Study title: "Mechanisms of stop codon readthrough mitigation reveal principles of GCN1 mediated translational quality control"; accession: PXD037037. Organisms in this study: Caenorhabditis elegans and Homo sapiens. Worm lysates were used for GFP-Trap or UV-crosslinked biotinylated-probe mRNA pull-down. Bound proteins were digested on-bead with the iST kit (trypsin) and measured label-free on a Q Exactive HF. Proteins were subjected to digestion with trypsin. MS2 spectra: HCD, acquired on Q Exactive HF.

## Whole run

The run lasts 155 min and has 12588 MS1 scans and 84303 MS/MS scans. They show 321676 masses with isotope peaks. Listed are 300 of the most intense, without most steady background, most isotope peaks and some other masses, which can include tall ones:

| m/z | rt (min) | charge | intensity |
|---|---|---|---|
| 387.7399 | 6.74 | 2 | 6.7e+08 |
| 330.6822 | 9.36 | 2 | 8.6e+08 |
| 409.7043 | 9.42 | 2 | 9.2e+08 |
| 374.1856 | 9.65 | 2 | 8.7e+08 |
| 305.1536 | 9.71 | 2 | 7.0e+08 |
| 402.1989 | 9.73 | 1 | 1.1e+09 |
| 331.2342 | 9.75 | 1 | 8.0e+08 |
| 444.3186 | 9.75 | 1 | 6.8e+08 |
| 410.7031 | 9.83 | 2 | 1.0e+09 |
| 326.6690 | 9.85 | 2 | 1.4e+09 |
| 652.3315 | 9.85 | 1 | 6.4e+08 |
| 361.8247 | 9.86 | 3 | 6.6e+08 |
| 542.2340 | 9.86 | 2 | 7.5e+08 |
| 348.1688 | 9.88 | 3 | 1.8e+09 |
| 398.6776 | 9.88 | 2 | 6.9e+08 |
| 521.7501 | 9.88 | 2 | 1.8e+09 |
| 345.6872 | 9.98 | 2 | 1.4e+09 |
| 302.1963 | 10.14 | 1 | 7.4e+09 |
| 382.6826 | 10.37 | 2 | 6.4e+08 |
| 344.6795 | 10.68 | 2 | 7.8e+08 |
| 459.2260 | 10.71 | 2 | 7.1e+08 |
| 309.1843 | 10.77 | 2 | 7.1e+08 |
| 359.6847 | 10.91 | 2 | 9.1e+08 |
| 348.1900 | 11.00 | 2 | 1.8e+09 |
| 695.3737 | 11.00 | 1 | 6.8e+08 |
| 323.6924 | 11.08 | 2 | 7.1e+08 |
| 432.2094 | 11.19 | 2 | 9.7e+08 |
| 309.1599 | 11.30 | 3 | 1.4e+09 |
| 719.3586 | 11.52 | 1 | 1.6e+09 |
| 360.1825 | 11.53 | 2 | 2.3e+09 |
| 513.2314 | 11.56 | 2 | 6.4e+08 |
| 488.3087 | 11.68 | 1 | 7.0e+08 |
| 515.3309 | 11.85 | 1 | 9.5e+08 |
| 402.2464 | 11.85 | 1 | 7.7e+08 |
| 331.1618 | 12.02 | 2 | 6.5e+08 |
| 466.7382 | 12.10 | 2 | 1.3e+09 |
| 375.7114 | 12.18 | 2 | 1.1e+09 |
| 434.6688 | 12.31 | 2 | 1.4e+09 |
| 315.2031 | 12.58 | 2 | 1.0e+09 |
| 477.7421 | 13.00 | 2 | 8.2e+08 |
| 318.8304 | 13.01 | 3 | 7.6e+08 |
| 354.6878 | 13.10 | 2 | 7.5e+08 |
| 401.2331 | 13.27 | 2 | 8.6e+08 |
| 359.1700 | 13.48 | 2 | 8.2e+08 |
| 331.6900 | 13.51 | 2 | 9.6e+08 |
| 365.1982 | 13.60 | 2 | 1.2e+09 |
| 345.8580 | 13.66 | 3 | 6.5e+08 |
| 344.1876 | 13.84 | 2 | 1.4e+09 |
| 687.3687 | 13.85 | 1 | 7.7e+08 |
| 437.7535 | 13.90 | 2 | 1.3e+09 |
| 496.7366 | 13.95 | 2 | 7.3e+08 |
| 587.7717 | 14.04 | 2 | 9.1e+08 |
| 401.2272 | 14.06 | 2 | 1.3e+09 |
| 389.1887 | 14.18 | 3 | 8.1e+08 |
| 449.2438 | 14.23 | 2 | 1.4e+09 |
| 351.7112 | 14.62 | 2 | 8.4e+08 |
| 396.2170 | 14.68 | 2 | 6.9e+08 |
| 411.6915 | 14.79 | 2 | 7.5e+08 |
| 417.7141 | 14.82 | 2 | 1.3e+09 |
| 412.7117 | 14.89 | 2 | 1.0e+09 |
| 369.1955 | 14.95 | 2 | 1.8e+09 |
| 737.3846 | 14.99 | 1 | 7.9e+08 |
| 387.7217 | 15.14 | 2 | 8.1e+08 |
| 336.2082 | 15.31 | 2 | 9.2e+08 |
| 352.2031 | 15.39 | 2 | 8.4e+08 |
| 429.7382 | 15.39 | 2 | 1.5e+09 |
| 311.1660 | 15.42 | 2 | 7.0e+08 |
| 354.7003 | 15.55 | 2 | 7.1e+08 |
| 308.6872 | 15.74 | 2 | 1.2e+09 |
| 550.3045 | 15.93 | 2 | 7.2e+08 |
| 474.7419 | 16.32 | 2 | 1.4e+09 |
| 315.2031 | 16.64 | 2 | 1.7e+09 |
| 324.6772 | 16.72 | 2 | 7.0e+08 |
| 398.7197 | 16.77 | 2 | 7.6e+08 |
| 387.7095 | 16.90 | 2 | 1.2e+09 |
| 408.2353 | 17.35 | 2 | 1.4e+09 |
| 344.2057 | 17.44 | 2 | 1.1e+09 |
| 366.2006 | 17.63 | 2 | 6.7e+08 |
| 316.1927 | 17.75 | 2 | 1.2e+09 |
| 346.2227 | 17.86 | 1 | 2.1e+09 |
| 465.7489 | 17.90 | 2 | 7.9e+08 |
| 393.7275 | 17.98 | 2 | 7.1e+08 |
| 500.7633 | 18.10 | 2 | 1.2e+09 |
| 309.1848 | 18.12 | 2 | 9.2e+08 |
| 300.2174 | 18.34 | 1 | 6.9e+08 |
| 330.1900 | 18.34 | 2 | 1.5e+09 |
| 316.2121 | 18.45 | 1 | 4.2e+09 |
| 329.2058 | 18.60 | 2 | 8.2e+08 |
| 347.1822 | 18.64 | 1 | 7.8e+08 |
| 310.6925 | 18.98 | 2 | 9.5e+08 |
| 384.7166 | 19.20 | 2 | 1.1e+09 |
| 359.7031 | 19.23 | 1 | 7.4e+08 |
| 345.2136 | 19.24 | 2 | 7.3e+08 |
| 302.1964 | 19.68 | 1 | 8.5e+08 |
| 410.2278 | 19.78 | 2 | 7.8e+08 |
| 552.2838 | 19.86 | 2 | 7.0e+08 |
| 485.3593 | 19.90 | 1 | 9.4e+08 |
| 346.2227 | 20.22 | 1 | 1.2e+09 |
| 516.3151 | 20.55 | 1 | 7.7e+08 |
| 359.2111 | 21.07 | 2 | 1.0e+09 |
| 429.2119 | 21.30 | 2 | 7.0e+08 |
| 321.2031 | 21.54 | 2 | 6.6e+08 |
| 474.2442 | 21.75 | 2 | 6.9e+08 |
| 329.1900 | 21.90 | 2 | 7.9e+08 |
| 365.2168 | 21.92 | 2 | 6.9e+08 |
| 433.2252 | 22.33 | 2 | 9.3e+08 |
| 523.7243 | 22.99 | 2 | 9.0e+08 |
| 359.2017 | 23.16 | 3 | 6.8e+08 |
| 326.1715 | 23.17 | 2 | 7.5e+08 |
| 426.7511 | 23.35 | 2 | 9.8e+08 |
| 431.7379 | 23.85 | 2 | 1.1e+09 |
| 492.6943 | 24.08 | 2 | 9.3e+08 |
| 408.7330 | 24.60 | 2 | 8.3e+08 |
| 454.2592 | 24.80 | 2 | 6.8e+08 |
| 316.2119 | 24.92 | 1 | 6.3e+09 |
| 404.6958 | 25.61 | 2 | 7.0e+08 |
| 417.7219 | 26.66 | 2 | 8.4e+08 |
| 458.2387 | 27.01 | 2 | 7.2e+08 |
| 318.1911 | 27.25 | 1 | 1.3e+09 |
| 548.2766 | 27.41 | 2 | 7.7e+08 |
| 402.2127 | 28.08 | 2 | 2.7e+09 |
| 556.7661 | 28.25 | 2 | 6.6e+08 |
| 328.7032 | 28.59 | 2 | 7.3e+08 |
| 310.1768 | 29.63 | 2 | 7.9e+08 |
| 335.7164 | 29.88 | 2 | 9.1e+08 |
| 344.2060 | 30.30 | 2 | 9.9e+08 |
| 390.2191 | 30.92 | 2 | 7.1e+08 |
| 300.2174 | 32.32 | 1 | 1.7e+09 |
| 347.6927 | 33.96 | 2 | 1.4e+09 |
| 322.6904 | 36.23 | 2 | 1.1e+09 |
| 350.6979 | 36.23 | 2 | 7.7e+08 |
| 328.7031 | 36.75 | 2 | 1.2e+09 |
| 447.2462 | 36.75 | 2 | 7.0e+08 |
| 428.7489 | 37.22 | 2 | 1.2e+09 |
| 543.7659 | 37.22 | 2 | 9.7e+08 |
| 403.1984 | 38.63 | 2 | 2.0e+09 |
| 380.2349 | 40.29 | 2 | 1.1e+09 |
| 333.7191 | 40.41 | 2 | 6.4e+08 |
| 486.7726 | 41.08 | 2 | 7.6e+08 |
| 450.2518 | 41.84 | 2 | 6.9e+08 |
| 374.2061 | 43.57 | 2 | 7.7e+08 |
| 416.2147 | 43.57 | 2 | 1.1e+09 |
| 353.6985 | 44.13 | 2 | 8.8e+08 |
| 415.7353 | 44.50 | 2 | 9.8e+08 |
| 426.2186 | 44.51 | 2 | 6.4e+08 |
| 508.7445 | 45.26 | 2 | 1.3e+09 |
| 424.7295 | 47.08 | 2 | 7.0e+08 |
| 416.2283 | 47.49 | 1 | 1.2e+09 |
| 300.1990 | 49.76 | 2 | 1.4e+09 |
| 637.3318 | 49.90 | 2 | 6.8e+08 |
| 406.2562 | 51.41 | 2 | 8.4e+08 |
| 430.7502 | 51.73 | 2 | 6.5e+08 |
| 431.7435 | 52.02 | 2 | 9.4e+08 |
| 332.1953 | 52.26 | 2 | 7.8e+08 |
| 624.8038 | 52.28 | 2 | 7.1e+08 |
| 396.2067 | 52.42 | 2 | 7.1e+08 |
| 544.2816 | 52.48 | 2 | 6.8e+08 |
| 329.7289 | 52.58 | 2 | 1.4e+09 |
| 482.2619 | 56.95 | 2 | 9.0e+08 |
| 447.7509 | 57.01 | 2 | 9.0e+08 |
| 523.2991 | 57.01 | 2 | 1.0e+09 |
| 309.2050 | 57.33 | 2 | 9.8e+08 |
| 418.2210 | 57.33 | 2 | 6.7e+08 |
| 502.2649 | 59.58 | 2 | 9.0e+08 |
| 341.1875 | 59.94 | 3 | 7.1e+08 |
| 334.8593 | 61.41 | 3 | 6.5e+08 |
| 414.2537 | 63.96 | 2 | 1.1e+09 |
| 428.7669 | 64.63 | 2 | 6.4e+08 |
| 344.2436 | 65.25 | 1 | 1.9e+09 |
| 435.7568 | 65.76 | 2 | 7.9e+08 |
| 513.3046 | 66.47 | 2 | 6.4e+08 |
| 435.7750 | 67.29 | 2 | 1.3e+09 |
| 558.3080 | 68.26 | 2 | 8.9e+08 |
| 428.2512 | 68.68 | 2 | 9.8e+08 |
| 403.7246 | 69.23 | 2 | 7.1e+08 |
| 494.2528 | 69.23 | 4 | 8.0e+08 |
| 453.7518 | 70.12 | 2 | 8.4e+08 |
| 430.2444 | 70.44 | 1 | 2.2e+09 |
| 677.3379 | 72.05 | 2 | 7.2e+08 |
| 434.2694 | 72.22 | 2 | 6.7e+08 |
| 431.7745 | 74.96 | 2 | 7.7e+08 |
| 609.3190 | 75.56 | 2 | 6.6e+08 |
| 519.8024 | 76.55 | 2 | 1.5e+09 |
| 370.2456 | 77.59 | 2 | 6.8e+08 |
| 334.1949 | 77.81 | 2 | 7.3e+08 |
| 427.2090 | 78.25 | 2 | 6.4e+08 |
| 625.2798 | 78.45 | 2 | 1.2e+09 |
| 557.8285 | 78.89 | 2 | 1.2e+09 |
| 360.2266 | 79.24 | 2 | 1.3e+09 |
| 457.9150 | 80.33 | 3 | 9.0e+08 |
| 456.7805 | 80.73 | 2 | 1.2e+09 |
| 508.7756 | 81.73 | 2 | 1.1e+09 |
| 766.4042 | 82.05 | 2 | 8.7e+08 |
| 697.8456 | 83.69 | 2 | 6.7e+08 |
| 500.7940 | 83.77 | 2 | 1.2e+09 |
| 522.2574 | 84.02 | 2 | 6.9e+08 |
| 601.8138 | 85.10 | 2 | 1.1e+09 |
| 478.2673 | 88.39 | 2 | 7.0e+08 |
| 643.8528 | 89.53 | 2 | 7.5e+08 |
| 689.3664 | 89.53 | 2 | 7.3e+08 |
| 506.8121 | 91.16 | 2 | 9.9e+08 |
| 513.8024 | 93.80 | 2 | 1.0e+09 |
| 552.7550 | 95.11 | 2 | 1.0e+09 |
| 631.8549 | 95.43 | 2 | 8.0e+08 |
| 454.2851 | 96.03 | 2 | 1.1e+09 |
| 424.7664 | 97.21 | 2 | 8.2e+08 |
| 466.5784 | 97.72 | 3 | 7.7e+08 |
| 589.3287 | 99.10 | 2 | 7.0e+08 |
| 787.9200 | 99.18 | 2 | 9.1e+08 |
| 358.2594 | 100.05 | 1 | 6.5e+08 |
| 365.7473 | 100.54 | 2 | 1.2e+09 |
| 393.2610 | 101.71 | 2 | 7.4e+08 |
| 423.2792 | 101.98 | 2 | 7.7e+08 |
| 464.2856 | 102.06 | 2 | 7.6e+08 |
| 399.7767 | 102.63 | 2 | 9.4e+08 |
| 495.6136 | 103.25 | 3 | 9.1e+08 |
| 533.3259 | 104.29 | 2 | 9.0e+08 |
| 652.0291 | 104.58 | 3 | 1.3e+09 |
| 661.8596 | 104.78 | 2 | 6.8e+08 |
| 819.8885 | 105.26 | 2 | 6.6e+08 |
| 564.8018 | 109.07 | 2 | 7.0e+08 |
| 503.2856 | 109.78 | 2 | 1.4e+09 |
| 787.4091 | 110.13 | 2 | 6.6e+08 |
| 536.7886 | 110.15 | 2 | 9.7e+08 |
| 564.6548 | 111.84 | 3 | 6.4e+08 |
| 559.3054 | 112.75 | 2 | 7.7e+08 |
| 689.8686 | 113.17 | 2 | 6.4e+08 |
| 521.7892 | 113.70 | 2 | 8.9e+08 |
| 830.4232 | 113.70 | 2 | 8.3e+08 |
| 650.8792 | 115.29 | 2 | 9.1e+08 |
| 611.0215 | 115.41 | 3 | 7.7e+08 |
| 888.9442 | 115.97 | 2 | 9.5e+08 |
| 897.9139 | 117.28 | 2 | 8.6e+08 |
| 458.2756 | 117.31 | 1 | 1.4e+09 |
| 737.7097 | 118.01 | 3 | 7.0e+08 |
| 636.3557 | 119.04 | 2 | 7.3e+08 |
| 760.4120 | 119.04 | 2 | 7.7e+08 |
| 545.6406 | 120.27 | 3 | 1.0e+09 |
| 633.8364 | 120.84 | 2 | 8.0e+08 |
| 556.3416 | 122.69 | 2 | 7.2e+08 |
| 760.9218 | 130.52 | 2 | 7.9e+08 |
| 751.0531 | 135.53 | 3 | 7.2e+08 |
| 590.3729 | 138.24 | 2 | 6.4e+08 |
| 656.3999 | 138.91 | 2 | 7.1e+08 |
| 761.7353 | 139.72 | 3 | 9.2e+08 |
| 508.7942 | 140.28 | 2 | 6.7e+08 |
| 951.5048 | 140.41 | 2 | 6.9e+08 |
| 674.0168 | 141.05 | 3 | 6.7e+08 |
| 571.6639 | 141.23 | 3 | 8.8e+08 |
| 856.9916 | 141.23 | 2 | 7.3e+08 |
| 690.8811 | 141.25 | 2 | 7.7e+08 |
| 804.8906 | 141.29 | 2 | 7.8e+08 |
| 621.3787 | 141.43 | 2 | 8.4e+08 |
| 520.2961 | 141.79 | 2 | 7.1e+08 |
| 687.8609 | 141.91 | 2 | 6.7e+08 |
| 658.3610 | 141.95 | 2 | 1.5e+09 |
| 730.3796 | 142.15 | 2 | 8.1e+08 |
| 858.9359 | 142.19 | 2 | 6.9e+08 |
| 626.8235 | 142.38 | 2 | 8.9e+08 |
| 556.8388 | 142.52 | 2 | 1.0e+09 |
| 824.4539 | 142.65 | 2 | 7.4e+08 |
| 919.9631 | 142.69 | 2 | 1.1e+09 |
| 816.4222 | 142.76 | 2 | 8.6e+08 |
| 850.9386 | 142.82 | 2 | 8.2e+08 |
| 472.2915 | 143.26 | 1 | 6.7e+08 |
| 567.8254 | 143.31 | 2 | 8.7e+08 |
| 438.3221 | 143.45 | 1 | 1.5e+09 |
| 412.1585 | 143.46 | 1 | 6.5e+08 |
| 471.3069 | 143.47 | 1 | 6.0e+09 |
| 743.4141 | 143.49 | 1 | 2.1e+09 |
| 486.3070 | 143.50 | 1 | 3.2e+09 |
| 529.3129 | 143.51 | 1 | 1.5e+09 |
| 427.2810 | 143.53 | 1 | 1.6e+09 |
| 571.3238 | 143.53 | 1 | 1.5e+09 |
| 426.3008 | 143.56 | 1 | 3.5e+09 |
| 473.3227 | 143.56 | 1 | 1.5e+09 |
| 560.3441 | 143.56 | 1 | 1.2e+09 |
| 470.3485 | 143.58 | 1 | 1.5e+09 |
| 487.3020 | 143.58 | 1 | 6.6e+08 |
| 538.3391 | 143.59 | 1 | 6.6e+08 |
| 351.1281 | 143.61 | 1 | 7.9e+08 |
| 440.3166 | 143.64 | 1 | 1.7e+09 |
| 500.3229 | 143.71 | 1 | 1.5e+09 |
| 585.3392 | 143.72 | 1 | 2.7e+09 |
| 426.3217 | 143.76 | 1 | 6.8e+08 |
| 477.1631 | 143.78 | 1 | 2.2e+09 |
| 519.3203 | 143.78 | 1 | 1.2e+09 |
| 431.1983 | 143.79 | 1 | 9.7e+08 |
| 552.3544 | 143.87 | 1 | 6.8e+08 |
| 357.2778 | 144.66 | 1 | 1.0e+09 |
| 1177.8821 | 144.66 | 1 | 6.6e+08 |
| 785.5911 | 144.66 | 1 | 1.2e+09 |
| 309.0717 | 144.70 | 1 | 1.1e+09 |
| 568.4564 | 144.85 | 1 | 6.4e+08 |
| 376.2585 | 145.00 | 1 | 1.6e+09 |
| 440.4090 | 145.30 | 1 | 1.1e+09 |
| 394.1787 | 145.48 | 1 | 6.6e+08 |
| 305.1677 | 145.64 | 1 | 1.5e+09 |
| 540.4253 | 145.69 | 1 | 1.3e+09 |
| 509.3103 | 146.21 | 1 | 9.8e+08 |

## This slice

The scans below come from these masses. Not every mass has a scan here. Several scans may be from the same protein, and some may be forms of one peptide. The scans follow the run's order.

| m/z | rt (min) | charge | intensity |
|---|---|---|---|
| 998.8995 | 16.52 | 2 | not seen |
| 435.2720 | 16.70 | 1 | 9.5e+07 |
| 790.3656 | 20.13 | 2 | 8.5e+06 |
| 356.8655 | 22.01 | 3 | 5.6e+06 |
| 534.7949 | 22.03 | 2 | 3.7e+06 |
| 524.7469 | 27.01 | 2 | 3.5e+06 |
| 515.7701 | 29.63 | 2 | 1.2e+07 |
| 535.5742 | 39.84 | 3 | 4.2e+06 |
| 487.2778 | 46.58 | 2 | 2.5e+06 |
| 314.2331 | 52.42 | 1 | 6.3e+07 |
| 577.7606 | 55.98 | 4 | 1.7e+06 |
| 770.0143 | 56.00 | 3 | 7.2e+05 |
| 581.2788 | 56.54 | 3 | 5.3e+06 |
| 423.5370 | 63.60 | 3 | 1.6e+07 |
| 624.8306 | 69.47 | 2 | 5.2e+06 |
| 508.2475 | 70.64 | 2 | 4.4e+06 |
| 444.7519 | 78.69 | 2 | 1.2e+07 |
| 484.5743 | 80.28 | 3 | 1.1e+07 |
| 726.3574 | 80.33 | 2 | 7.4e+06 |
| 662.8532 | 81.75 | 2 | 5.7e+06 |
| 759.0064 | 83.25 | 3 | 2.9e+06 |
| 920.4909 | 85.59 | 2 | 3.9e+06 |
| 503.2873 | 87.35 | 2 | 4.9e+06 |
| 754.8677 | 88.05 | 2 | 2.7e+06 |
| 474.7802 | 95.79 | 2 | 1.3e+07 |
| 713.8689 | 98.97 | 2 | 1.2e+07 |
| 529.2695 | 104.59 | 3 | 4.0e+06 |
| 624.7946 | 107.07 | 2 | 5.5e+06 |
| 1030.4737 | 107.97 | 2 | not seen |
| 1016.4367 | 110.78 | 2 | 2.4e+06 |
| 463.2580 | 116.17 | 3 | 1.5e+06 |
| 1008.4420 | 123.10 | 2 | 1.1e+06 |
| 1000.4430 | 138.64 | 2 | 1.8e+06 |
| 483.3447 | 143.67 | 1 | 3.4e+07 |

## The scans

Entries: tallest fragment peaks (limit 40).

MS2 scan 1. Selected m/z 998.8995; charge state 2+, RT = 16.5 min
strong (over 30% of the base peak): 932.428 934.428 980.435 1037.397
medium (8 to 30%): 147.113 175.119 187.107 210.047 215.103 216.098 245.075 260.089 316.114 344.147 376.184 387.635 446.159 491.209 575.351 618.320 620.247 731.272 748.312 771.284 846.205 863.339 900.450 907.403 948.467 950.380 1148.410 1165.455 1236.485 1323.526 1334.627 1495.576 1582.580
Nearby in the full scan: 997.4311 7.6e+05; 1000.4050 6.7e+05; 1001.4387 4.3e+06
Leading candidate: VDEASGDSAQSSDQEDNDK (high)
Identified fragments: 1037.397 [y9]; 215.103 [b2]; 344.147 [b3]; 950.380 [y8]; 491.209 [y4]; 1236.485 [y11]; 245.075 [int(DE)]; 316.114 [int(DEA)]; 1165.455 [y10]; 1323.526 [y12]; 1582.580 [y15]; 1495.576 [y14]; 863.339 [y7]; 147.113 [y1]; 748.312 [y6]; 376.184 [y3]; 260.089 [int(SGD)]; 620.247 [y5]; 187.107 [a2]; 216.098 [int(QS)]; 731.272 [y6-NH3]

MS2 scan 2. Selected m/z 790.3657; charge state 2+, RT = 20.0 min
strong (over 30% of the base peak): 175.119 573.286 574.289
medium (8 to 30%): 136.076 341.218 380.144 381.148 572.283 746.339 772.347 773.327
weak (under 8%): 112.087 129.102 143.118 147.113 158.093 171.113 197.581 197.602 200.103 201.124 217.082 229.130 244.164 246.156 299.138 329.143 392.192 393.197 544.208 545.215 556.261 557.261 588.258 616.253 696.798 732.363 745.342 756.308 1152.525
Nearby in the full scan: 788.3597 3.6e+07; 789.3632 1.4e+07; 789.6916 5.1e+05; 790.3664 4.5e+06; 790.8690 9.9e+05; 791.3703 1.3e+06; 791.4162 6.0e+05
Leading candidate: VAQEEEEEHSAPPK (fairly high)
Identified fragments: 341.218 [y3]; 244.164 [y2]; 557.261 [b5]; 147.113 [y1]; 143.118 [a2]; 129.102 [y1-H2O]; 696.798 [y12-NH3^2]; 171.113 [b2]; 1152.525 [y10]

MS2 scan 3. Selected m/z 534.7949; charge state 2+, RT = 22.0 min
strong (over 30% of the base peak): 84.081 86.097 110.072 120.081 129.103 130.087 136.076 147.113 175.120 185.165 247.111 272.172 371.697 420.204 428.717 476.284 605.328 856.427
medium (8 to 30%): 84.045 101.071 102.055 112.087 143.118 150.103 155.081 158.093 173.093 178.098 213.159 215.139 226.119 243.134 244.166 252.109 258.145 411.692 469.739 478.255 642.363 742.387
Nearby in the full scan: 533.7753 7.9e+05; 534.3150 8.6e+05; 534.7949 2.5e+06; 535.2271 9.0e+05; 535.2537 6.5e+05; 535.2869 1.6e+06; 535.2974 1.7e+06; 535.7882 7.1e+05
Leading candidate: LVNHEITSR (high)
Identified fragments: 86.097 [immonium L/I]; 110.072 [immonium H]; 175.120 [y1]; 185.165 [a2]; 371.697 [y6^2]; 605.328 [y5]; 856.427 [y7]; 428.717 [y7^2]; 420.204 [y7-NH3^2]; 476.284 [y4]; 742.387 [y6]; 243.134 [int(EI)]; 252.109 [int(NH)]; 213.159 [b2]; 102.055 [immonium E]; 215.139 [int(IT)]; 469.739 [y8-NH3^2]; 84.045 [immonium E-H2O]; 158.093 [y1-NH3]; 478.255 [y8^2]; 112.087 [immonium R-NH3]

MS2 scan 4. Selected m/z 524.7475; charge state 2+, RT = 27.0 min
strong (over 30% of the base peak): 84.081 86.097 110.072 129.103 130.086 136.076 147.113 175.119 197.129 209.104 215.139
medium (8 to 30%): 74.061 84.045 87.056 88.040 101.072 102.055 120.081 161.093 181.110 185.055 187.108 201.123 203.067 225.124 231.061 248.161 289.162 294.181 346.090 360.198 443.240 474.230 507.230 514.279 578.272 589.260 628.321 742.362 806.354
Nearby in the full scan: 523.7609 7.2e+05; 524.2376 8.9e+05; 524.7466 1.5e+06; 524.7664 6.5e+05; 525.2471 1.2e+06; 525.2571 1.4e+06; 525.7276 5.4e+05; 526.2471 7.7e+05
Leading candidate: ELNNAM[Oxidation]ANR (high)
Identified fragments: 86.097 [immonium L/I]; 175.119 [y1]; 215.139 [a2]; 102.055 [a1]; 742.362 [y7-CH4SO]; 84.045 [immonium E-H2O]; 360.198 [y3]; 507.230 [y4]; 87.056 [immonium N]; 225.124 [b2-H2O]; 578.272 [y5]; 289.162 [y2]; 806.354 [y7]

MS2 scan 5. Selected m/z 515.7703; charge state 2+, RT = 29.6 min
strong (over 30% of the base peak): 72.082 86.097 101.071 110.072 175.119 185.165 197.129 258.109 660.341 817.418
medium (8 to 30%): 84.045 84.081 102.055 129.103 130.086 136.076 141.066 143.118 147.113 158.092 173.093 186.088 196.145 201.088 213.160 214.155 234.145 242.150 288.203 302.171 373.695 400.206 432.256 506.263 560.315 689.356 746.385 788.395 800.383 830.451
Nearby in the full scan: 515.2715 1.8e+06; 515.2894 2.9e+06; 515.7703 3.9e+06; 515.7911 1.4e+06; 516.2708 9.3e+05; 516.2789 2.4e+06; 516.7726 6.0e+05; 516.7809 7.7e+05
Leading candidate: ANVHEFVSK (medium)
Identified fragments: 110.072 [immonium H]; 72.082 [immonium V]; 102.055 [immonium E]; 186.088 [b2]; 129.103 [y1-H2O]; 147.113 [y1]; 84.081 [immonium K-NH3]; 84.045 [immonium E-H2O]; 234.145 [y2]; 130.086 [y1-NH3]; 373.695 [y6^2]; 746.385 [y6]; 158.092 [a2]

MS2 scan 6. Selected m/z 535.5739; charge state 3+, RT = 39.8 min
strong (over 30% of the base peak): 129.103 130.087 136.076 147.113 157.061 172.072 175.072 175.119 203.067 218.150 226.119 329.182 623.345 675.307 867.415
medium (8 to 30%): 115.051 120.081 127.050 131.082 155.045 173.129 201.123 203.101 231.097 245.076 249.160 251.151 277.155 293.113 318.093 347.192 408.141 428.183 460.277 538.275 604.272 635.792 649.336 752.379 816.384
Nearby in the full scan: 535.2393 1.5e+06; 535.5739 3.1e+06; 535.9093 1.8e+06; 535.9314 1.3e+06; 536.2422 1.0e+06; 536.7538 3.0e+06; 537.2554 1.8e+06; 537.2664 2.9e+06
Leading candidate: GNVTEM[Oxidation]GNHEELMK (low) / GNVTEMGNHEELM[Oxidation]K (very low)
Identified fragments for the leading candidate: 172.072 [b2]; 129.103 [y1-H2O]; 147.113 [y1]; 130.087 [y1-NH3]; 155.045 [b2-NH3]

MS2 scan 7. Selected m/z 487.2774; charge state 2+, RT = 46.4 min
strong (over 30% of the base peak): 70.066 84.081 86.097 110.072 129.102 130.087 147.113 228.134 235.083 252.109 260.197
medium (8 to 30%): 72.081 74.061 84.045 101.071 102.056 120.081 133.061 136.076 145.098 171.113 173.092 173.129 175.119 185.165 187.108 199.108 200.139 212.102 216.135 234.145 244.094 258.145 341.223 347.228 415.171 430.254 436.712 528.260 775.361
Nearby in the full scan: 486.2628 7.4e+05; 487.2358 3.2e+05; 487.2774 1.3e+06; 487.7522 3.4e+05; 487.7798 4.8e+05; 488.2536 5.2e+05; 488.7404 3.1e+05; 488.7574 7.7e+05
Leading candidate: NHYLVLSK (high)
Identified fragments: 86.097 [immonium L/I]; 129.102 [y1-H2O]; 147.113 [y1]; 84.081 [immonium K-NH3]; 110.072 [immonium H]; 252.109 [b2]; 130.087 [y1-NH3]; 235.083 [b2-NH3]; 234.145 [y2]; 72.081 [immonium V]; 528.260 [b4]; 415.171 [b3]; 136.076 [immonium Y]; 347.228 [y3]; 430.254 [y7^2]; 216.135 [y2-H2O]

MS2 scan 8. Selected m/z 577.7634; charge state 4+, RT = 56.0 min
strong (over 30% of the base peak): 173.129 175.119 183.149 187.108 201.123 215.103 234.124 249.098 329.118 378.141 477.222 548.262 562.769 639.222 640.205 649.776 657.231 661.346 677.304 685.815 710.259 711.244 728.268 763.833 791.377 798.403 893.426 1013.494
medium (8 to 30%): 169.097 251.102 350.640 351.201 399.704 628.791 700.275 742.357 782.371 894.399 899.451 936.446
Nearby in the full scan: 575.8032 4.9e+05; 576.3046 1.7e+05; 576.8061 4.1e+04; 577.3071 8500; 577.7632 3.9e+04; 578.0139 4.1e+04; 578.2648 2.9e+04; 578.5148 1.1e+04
Leading candidate: QHEM[Oxidation]DAPINDQNTHLANMGR (high)
Identified fragments: 548.262 [y5]; 728.268 [b6]; 661.346 [y6]; 685.815 [y12^2]; 640.205 [b5-NH3]; 639.222 [b5-H2O]; 329.118 [b5^2]; 798.403 [y7]; 657.231 [b5]; 175.119 [y1]; 677.304 [y12-NH3^2]; 711.244 [b6-NH3]; 477.222 [y4]; 562.769 [y10-NH3^2]; 710.259 [b6-H2O]; 378.141 [b3-NH3]; 249.098 [b2-NH3]; 1013.494 [y9]; 782.371 [y14-NH3^2]; 169.097 [int(AP)]; 399.704 [y7^2]; 899.451 [y8]; 742.357 [y13^2]; 628.791 [y11^2]; 700.275 [a6]

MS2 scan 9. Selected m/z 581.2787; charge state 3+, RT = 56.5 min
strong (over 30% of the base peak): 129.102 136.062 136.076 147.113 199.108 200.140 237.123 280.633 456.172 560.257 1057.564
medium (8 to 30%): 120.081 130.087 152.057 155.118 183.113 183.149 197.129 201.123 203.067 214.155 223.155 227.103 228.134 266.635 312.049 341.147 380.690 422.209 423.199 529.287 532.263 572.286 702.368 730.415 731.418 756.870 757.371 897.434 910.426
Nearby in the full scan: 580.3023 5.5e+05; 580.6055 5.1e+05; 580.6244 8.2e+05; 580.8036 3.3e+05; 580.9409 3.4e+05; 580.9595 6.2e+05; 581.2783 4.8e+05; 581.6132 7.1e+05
Leading candidate: no peptide assigned

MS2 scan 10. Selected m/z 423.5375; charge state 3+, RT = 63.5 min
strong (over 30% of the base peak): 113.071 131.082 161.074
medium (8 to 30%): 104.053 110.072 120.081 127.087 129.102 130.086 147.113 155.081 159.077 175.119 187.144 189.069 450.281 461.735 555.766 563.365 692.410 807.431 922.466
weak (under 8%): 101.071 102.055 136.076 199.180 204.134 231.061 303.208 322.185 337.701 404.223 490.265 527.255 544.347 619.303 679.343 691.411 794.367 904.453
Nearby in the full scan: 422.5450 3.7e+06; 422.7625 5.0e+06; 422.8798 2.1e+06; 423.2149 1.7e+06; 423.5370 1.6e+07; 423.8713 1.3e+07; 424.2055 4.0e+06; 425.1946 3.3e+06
Leading candidate: SAGMDDELFRK (high)
Identified fragments: 131.082 [a2]; 161.074 [int(GM-CO)]; 159.077 [b2]; 922.466 [y7]; 147.113 [y1]; 104.053 [immonium M]; 189.069 [int(GM)]; 450.281 [y3]; 563.365 [y4]; 120.081 [immonium F]; 692.410 [y5]; 461.735 [y7^2]; 555.766 [y9^2]; 807.431 [y6]; 129.102 [y1-H2O]; 130.086 [y1-NH3]; 527.255 [y8^2]; 102.055 [immonium E]; 231.061 [int(DD)]; 404.223 [y6^2]; 904.453 [y7-H2O]; 337.701 [y5-H2O^2]

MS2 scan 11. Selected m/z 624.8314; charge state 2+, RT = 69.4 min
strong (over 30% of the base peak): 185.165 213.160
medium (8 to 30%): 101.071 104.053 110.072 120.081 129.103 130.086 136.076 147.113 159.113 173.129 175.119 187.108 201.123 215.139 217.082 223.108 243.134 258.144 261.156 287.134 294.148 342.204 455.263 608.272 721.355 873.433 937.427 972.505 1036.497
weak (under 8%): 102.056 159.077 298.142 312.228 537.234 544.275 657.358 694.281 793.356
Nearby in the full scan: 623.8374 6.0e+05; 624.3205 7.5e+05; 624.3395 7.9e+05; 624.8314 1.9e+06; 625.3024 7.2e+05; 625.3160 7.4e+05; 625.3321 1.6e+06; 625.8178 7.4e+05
Leading candidate: VIVSELANEM[Oxidation]K (high)
Identified fragments: 185.165 [a2]; 213.160 [b2]; 243.134 [int(EL)]; 129.103 [y1-H2O]; 147.113 [y1]; 972.505 [y9-CH4SO]; 215.139 [int(EL-CO)]; 873.433 [y8-CH4SO]; 937.427 [y8]; 1036.497 [y9]; 187.108 [int(VS)]; 608.272 [y5]; 159.113 [int(VS-CO)]; 217.082 [int(SE)]; 130.086 [y1-NH3]; 294.148 [y2]; 104.053 [immonium M]; 721.355 [y6]; 102.056 [immonium E]; 544.275 [y5-CH4SO]; 657.358 [y6-CH4SO]; 537.234 [y4]; 312.228 [b3]

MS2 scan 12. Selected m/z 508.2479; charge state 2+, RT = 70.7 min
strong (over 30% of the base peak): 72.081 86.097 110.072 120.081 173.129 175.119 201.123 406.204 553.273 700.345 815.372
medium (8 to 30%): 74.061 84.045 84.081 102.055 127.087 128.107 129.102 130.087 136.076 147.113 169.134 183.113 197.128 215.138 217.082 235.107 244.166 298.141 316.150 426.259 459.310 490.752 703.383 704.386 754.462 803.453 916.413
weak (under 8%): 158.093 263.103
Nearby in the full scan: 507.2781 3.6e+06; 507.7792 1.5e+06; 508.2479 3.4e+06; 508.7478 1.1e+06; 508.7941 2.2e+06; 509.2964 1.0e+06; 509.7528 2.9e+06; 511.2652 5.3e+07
Leading candidate: VTDFFGSSR (high)
Identified fragments: 72.081 [immonium V]; 173.129 [a2]; 175.119 [y1]; 120.081 [immonium F]; 815.372 [y7]; 700.345 [y6]; 553.273 [y5]; 201.123 [b2]; 406.204 [y4]; 916.413 [y8]; 298.141 [b3-H2O]; 235.107 [int(DF-CO)]; 183.113 [b2-H2O]; 217.082 [int(TD)]; 74.061 [immonium T]; 316.150 [b3]; 158.093 [y1-NH3]; 263.103 [int(DF)]

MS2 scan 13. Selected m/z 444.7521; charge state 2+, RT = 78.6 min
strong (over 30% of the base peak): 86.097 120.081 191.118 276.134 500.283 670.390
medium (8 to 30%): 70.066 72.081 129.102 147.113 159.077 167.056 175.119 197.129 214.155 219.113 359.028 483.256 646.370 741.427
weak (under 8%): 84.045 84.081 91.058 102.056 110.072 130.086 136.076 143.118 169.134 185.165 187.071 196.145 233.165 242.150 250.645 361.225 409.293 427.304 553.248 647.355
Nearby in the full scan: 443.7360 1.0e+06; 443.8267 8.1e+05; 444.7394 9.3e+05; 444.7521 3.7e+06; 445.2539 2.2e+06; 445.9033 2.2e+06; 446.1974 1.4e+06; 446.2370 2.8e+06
Leading candidate: FAGLPVER (high)
Identified fragments: 120.081 [immonium F]; 86.097 [immonium L/I]; 500.283 [y4]; 191.118 [a2]; 670.390 [y6]; 276.134 [b3]; 219.113 [b2]; 175.119 [y1]; 70.066 [immonium P]; 741.427 [y7]; 72.081 [immonium V]; 197.129 [int(PV)]; 483.256 [y4-NH3]; 169.134 [int(PV-CO)]; 102.056 [immonium E]; 250.645 [y4^2]; 84.045 [immonium E-H2O]; 242.150 [int(AGL)]

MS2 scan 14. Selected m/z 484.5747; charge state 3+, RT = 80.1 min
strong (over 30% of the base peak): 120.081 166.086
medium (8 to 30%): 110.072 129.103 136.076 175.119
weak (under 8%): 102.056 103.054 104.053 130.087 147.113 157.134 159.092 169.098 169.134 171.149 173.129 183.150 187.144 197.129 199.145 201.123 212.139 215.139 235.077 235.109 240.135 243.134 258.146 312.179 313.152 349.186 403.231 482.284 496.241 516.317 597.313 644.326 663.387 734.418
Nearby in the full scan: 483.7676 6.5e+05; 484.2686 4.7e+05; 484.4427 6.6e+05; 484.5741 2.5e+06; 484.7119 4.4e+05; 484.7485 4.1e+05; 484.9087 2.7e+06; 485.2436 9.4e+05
Leading candidate: KEEEKPPATEFF (fairly high)
Identified fragments: 120.081 [immonium F]; 166.086 [y1]; 102.056 [immonium E]; 240.135 [b2-H2O]; 496.241 [int(PPATE)]; 169.098 [int(PA)]; 313.152 [y2]; 258.146 [b2]; 644.326 [b5]

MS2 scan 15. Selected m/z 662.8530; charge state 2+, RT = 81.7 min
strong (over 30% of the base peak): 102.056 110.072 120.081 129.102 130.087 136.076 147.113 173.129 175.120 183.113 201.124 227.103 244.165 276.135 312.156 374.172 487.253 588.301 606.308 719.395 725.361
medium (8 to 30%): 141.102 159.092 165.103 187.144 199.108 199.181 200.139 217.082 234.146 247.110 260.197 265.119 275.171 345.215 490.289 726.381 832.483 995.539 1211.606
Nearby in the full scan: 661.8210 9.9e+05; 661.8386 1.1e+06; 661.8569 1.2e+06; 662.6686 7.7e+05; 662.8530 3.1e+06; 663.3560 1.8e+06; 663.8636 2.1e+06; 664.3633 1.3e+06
Leading candidate: IPEFIHTPDGAK (fairly high) / LSEYITQTEIK (very low)
Identified fragments for the leading candidate: 120.081 [immonium F]; 147.113 [y1]; 129.102 [y1-H2O]; 487.253 [b4]; 110.072 [immonium H]; 606.308 [y11^2]; 719.395 [b6-H2O]; 130.087 [y1-NH3]; 374.172 [int(PEF)]; 102.056 [immonium E]; 725.361 [y7]; 201.124 [y2-NH3]; 588.301 [y6]; 275.171 [y3]; 200.139 [y2-H2O]; 1211.606 [y11]

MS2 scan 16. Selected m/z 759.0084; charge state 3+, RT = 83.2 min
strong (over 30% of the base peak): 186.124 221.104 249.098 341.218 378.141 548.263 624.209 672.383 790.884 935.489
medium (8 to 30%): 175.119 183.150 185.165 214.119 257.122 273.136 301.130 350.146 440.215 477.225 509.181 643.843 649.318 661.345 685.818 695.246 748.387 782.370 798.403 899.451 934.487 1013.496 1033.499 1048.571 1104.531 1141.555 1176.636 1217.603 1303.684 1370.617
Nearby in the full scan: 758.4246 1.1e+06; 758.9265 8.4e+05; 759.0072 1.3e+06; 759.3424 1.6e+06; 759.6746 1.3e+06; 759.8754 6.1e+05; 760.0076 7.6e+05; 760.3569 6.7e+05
Compared with scan 8, this peptide measures about 33.02 Da lighter. Recurring here: that scan's y1, y4, y5, y6, y7, y8, y9 and y12^2. Moved by the same mass: that scan's b5 to 624.209, b6 to 695.246.
Leading candidate: [Gln->pyro-Glu]-QHEMDAPINDQNTHLANMGR (high)
Identified fragments: 249.098 [b2]; 378.141 [b3]; 624.209 [b5]; 221.104 [a2]; 790.884 [y14^2]; 548.263 [y5]; 661.345 [y6]; 798.403 [y7]; 695.246 [b6]; 175.119 [y1]; 685.818 [y12^2]; 477.225 [y4]; 440.215 [int(PIND)]; 899.451 [y8]; 1370.617 [y12]; 509.181 [b4]; 782.370 [y14-NH3^2]; 350.146 [a3]; 1013.496 [y9]; 1141.555 [y10]

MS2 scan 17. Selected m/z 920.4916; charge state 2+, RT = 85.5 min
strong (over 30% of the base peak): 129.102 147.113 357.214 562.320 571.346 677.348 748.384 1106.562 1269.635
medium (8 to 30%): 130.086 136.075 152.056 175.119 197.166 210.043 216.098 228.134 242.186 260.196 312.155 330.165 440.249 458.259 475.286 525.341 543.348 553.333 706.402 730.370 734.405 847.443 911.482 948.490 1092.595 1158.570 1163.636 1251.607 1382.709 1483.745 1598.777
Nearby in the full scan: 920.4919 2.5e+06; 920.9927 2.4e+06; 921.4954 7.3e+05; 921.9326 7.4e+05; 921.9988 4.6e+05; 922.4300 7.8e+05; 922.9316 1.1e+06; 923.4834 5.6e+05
Leading candidate: no reliable match

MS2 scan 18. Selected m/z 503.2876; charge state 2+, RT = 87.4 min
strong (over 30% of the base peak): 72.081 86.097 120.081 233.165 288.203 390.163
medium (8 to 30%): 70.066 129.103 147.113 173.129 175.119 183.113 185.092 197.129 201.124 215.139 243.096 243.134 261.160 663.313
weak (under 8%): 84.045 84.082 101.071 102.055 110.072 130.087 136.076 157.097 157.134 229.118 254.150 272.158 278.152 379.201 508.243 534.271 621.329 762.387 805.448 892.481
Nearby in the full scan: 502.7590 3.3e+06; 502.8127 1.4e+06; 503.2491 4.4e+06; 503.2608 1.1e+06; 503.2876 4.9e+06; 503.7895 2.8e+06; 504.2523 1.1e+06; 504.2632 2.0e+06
Leading candidate: ISAILETMK (high)
Identified fragments: 86.097 [immonium L/I]; 201.124 [b2]; 173.129 [a2]; 129.103 [y1-H2O]; 147.113 [y1]; 183.113 [b2-H2O]; 892.481 [y8]; 379.201 [y3]; 102.055 [immonium E]; 130.087 [y1-NH3]; 621.329 [y5]; 805.448 [y7]; 254.150 [b3-H2O]; 84.082 [immonium K-NH3]; 84.045 [immonium E-H2O]; 272.158 [b3]; 508.243 [y4]; 278.152 [y2]

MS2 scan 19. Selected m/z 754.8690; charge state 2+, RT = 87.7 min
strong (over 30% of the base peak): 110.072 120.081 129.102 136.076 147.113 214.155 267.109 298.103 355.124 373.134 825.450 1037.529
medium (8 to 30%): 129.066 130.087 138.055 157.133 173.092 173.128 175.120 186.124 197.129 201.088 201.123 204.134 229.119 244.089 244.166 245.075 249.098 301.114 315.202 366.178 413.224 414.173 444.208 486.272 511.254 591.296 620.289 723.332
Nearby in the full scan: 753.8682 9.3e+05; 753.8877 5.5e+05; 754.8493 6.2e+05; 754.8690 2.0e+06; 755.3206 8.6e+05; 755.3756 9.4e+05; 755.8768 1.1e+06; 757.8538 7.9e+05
Leading candidate: EDAGVPDPLEGNPAK (high)
Identified fragments: 1037.529 [y10]; 825.450 [y8]; 129.102 [y1-H2O]; 147.113 [y1]; 298.103 [b3-H2O]; 355.124 [b4-H2O]; 373.134 [b4]; 130.087 [y1-NH3]; 197.129 [int(VP)]; 486.272 [y5]; 413.224 [y8^2]; 129.066 [int(AG)]; 245.075 [b2]; 511.254 [int(PLEGN)]; 301.114 [int(EGN)]; 315.202 [y3]; 201.123 [y2-NH3]

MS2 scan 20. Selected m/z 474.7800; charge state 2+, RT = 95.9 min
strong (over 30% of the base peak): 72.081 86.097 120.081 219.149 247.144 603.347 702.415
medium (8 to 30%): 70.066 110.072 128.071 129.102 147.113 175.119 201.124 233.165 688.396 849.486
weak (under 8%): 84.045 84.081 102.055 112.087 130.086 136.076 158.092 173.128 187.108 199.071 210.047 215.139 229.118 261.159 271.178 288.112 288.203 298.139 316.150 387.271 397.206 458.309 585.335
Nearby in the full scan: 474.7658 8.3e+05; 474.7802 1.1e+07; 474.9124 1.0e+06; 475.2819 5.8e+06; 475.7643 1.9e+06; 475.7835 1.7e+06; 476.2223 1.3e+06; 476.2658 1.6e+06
Leading candidate: VFVESVLR (fairly high)
Identified fragments: 120.081 [immonium F]; 219.149 [a2]; 702.415 [y6]; 72.081 [immonium V]; 603.347 [y5]; 86.097 [immonium L/I]; 247.144 [b2]; 175.119 [y1]; 849.486 [y7]; 201.124 [int(VE-CO)]; 229.118 [int(VE)]; 271.178 [y2-NH3]; 316.150 [int(VES)]; 288.203 [y2]; 585.335 [y5-H2O]; 102.055 [immonium E]; 298.139 [int(VES-H2O)]; 158.092 [y1-NH3]; 387.271 [y3]; 84.045 [immonium E-H2O]; 187.108 [int(SV)]; 112.087 [immonium R-NH3]

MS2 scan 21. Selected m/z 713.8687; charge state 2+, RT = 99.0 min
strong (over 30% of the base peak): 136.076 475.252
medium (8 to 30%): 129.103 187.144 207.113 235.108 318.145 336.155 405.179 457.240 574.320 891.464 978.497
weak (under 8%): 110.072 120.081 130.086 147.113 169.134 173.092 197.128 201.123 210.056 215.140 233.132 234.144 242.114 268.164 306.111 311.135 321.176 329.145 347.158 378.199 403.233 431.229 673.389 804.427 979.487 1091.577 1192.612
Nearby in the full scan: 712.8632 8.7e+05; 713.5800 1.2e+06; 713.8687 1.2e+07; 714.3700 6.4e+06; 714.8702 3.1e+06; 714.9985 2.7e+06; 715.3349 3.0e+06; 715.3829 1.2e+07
Leading candidate: YATLSSMVVPGSSK (high)
Identified fragments: 475.252 [y5]; 136.076 [immonium Y]; 235.108 [b2]; 318.145 [b3-H2O]; 207.113 [a2]; 336.155 [b3]; 187.144 [int(TL-CO)]; 978.497 [y10]; 574.320 [y6]; 405.179 [int(SSMV)]; 129.103 [y1-H2O]; 457.240 [y5-H2O]; 891.464 [y9]; 147.113 [y1]; 215.140 [int(TL)]; 804.427 [y8]; 197.128 [int(VP)]; 673.389 [y7]; 169.134 [int(VP-CO)]; 329.145 [int(PGSS)]; 234.144 [y2]; 1091.577 [y11]; 378.199 [y4]; 321.176 [y3]; 173.092 [int(AT)]; 306.111 [int(SSM)]; 130.086 [y1-NH3]; 201.123 [int(LS)]; 242.114 [int(PGS)]; 431.229 [b4-H2O]

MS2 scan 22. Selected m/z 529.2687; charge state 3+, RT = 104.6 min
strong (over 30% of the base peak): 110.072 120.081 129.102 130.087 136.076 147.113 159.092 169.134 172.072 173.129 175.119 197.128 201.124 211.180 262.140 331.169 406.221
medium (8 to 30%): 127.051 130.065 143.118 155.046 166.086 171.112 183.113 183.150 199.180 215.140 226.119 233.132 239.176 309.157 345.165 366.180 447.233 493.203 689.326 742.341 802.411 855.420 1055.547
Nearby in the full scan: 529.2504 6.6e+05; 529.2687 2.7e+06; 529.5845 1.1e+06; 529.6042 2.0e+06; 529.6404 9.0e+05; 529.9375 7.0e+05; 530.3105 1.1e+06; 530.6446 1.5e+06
Leading candidate: GNVM[Oxidation]LTVLDHIDDK (fairly high)
Identified fragments: 110.072 [immonium H]; 172.072 [b2]; 262.140 [y2]; 129.102 [y1-H2O]; 147.113 [y1]; 130.087 [y1-NH3]; 366.180 [int(LDH)]; 855.420 [y7]; 742.341 [y6]; 155.046 [b2-NH3]; 1055.547 [y9]

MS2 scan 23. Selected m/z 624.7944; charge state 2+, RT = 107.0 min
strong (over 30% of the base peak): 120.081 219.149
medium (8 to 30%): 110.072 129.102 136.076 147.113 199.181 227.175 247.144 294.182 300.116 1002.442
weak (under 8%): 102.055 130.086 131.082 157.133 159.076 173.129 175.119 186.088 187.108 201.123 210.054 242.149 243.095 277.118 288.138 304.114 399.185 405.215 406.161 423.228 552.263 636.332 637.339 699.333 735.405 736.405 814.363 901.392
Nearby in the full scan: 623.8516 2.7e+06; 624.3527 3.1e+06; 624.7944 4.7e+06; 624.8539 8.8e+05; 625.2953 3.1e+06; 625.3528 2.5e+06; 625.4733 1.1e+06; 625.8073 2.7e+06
Leading candidate: FVTSDFEEFK (high)
Identified fragments: 120.081 [immonium F]; 219.149 [a2]; 1002.442 [y8]; 247.144 [b2]; 294.182 [y2]; 147.113 [y1]; 129.102 [y1-H2O]; 130.086 [y1-NH3]; 405.215 [y3-H2O]; 901.392 [y7]; 699.333 [y5]; 423.228 [y3]; 814.363 [y6]; 201.123 [int(VT)]; 173.129 [int(VT-CO)]; 406.161 [int(FEE)]; 304.114 [int(TSD)]; 552.263 [y4]; 277.118 [int(FE)]; 102.055 [immonium E]

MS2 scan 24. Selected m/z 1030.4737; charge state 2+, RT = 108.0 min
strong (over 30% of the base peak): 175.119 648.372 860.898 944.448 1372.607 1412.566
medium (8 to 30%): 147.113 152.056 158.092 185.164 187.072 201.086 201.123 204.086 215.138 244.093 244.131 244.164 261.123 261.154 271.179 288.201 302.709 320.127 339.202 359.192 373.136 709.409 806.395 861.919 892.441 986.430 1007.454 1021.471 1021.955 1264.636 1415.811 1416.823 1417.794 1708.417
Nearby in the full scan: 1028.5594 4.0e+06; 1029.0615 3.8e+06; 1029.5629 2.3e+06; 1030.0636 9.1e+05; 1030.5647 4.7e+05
Leading candidate: GDFEWYVRDEDTASTIR (high)
Identified fragments: 944.448 [y15^2]; 648.372 [y6]; 175.119 [y1]; 1412.566 [b11]; 892.441 [y8]; 806.395 [y13^2]; 861.919 [y14-H2O^2]; 1021.955 [parent-NH3^2]; 1021.471 [parent-H2O^2]; 215.138 [int(TI)]; 1007.454 [y9]; 271.179 [y2-NH3]; 158.092 [y1-NH3]; 320.127 [b3]; 288.201 [y2]

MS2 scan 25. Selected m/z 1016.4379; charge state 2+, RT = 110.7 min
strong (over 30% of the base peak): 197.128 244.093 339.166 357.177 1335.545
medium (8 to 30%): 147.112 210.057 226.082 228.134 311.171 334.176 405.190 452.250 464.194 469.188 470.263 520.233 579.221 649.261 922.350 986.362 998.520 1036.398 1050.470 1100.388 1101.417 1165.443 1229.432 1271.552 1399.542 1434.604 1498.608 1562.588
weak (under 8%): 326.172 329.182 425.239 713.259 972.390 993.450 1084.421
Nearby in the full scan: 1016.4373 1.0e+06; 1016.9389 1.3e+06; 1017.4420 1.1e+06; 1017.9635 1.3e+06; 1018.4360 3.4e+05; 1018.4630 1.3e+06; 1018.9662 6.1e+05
Leading candidate: ENILYGLENGTDEDM[Oxidation]M[Oxidation]R (high)
Identified fragments: 244.093 [b2]; 357.177 [b3]; 1335.545 [y12-CH4SO]; 339.166 [b3-H2O]; 1498.608 [y13-CH4SO]; 226.082 [b2-H2O]; 1399.542 [y12]; 1165.443 [y10-CH4SO]; 470.263 [b4]; 1036.398 [y9-CH4SO]; 1100.388 [y9]; 1229.432 [y10]; 1562.588 [y13]; 922.350 [y8-CH4SO]; 334.176 [int(LYG)]; 452.250 [b4-H2O]; 405.190 [y3-CH4SO]; 469.188 [y3]; 228.134 [int(NI)]; 649.261 [y5-CH4SO]; 986.362 [y8]; 713.259 [y5]; 329.182 [a3]

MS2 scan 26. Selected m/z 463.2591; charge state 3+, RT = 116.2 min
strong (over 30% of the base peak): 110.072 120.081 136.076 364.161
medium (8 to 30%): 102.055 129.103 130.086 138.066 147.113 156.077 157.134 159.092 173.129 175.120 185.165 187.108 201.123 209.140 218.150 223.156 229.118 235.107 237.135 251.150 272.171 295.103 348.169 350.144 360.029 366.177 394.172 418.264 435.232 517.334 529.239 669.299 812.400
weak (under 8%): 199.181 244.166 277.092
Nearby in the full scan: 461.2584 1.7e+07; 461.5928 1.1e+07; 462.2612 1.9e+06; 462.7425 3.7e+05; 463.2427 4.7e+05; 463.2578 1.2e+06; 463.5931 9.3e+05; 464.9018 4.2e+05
Leading candidate: HLDYASALVSIAK (high)
Identified fragments: 110.072 [immonium H]; 136.076 [immonium Y]; 147.113 [y1]; 129.103 [y1-H2O]; 201.123 [y2-NH3]; 218.150 [y2]; 130.086 [y1-NH3]; 418.264 [y4]; 251.150 [b2]; 517.334 [y5]; 235.107 [int(YA)]; 529.239 [b4]; 187.108 [int(VS)]; 366.177 [b3]; 669.299 [b6-H2O]; 223.156 [a2]; 229.118 [int(LD)]; 348.169 [b3-H2O]

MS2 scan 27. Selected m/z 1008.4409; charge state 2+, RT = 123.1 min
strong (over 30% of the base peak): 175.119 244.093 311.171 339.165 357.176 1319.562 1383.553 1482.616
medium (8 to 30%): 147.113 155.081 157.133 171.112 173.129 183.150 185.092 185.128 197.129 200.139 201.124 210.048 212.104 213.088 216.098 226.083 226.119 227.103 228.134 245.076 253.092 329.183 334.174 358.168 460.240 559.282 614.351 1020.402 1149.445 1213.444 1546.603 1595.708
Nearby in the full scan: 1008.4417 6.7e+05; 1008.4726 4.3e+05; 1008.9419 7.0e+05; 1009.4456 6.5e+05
Leading candidate: ENILYGLENGTDEDM[Oxidation]MR (low) / ENILYGLENGTDEDMM[Oxidation]R (low)
Identified fragments for the leading candidate: 244.093 [b2]; 357.176 [b3]; 175.119 [y1]; 1482.616 [y13-CH4SO]; 1383.553 [y12]; 339.165 [b3-H2O]; 226.083 [b2-H2O]; 1149.445 [y10-CH4SO]; 1020.402 [y9-CH4SO]; 245.076 [int(DE)]; 1546.603 [y13]; 216.098 [a2]; 200.139 [int(NI-CO)]; 171.112 [int(GL)]; 228.134 [int(NI)]; 1213.444 [y10]; 334.174 [int(LYG)]; 1595.708 [y14-CH4SO]; 329.183 [a3]

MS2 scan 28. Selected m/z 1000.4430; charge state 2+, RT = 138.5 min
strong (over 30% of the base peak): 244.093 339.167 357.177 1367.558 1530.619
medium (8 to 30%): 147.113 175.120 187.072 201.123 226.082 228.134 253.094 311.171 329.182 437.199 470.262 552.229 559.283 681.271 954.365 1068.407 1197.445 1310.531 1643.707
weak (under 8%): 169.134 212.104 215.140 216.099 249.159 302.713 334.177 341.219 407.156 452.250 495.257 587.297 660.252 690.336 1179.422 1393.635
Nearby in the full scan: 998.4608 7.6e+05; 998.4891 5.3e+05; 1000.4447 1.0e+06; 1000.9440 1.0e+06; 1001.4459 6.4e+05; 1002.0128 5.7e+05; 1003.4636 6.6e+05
Compared with scan 25, the neutral mass is about 31.99 Da lighter. Recurring here: that scan's b2, b3 and b4. Shifted by that mass: scan 25's y3 to 437.199, y5 to 681.271, y8 to 954.365, y9 to 1068.407, y10 to 1197.445.
Leading candidate: ENILYGLENGTDEDMMR (high)
Identified fragments: 244.093 [b2]; 1367.558 [y12]; 357.177 [b3]; 1530.619 [y13]; 339.167 [b3-H2O]; 437.199 [y3]; 226.082 [b2-H2O]; 1197.445 [y10]; 175.120 [y1]; 681.271 [y5]; 1068.407 [y9]; 954.365 [y8]; 1643.707 [y14]; 1310.531 [y11]; 228.134 [int(NI)]; 329.182 [a3]; 552.229 [y4]; 470.262 [b4]; 341.219 [int(NIL)]; 452.250 [b4-H2O]; 334.177 [int(LYG)]; 216.099 [a2]

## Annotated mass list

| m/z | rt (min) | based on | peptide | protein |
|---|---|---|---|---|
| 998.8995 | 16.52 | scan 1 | VDEASGDSAQSSDQEDNDK | Golgi phosphoprotein 3 homolog sauron (Q9N3S8) |
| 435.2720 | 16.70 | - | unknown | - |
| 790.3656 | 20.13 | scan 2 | VAQEEEEEHSAPPK | puf-12 |
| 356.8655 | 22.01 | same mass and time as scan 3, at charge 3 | LVNHEITSR | SCP domain-containing protein (Q9N3B8) |
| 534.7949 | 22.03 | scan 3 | LVNHEITSR | SCP domain-containing protein (Q9N3B8) |
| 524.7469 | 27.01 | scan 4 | ELNNAM[Oxidation]ANR | cap-2 |
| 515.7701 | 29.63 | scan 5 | ANVHEFVSK (uncertain) | haf-7, if the peptide is right |
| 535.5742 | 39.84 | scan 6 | GNVTEM[Oxidation]GNHEELMK (only a guess) | haf-7, if the peptide is right |
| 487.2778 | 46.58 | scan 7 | NHYLVLSK | hint-3 |
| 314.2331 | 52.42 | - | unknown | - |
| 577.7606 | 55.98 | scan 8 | QHEM[Oxidation]DAPINDQNTHLANMGR | cap-2 |
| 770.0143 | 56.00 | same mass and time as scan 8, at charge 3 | QHEM[Oxidation]DAPINDQNTHLANMGR | cap-2 |
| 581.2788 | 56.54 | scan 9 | unknown | - |
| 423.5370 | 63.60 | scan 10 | SAGMDDELFRK | scm-1 |
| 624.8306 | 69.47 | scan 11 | VIVSELANEM[Oxidation]K | puf-12 |
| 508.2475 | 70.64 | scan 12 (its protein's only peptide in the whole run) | VTDFFGSSR | pigk-1 (rests on one peptide) |
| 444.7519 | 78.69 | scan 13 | FAGLPVER | nxf-1 |
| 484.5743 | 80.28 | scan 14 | KEEEKPPATEFF | haf-7 |
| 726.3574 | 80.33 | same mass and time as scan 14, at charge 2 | KEEEKPPATEFF | haf-7 |
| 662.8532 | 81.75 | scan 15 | IPEFIHTPDGAK | puf-12 |
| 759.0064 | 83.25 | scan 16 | [Gln->pyro-Glu]-QHEMDAPINDQNTHLANMGR | cap-2 |
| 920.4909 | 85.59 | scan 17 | unknown | - |
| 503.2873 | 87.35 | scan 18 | ISAILETMK | pro-2 |
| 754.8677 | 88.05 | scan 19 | EDAGVPDPLEGNPAK | hint-3 |
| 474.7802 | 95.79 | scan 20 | VFVESVLR | vha-11 (or a close relative) |
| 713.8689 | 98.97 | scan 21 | YATLSSMVVPGSSK | vha-11 |
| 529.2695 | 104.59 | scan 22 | GNVM[Oxidation]LTVLDHIDDK | nxf-1 |
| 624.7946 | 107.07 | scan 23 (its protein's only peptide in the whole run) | FVTSDFEEFK | hrpc-1 (rests on one peptide) |
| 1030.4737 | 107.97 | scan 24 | GDFEWYVRDEDTASTIR | nxf-1 |
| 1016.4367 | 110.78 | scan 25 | ENILYGLENGTDEDM[Oxidation]M[Oxidation]R | haf-7 |
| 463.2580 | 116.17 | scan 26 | HLDYASALVSIAK | nxf-1 |
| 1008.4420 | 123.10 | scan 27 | ENILYGLENGTDEDM[Oxidation]MR (site uncertain) | haf-7 |
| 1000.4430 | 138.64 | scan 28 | ENILYGLENGTDEDMMR | haf-7 |
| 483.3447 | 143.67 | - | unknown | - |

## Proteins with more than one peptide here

- Scans 2, 11 and 15: 3 peptides of Pumilio domain-containing protein 12 (puf-12, Q09622). These scans cover residues 151-164, 466-477 and 531-541 of its 766 residues.
- Scans 4, 8 and 16: 2 peptides of F-actin-capping protein subunit beta (cap-2, P34686). These scans cover residues 195-214 and 260-268 of its 270 residues.
- Scans 7 and 19: 2 peptides of Adenosine 5'-monophosphoramidase HINT3 (hint-3, D3KFR7). These scans cover residues 68-75 and 173-187 of its 200 residues.
- Scans 13, 22, 24 and 26: 4 peptides of Nuclear RNA export factor 1 (nxf-1, Q9XVS7). These scans cover residues 138-154, 229-242, 258-270 and 291-298 of its 628 residues.
- Scans 14, 25, 27 and 28: 2 peptides of HAlF transporter (PGP related) (haf-7, Q9U275). These scans cover residues 643-659 and 796-807 of its 807 residues. Scans 5 and 6 may belong here too.
- Scans 20 and 21: 2 peptides of V-type proton ATPase subunit C (vha-11, Q9XXU9). These scans cover residues 203-216 and 304-311 of its 384 residues. 1 of the peptides could also come from a close relative.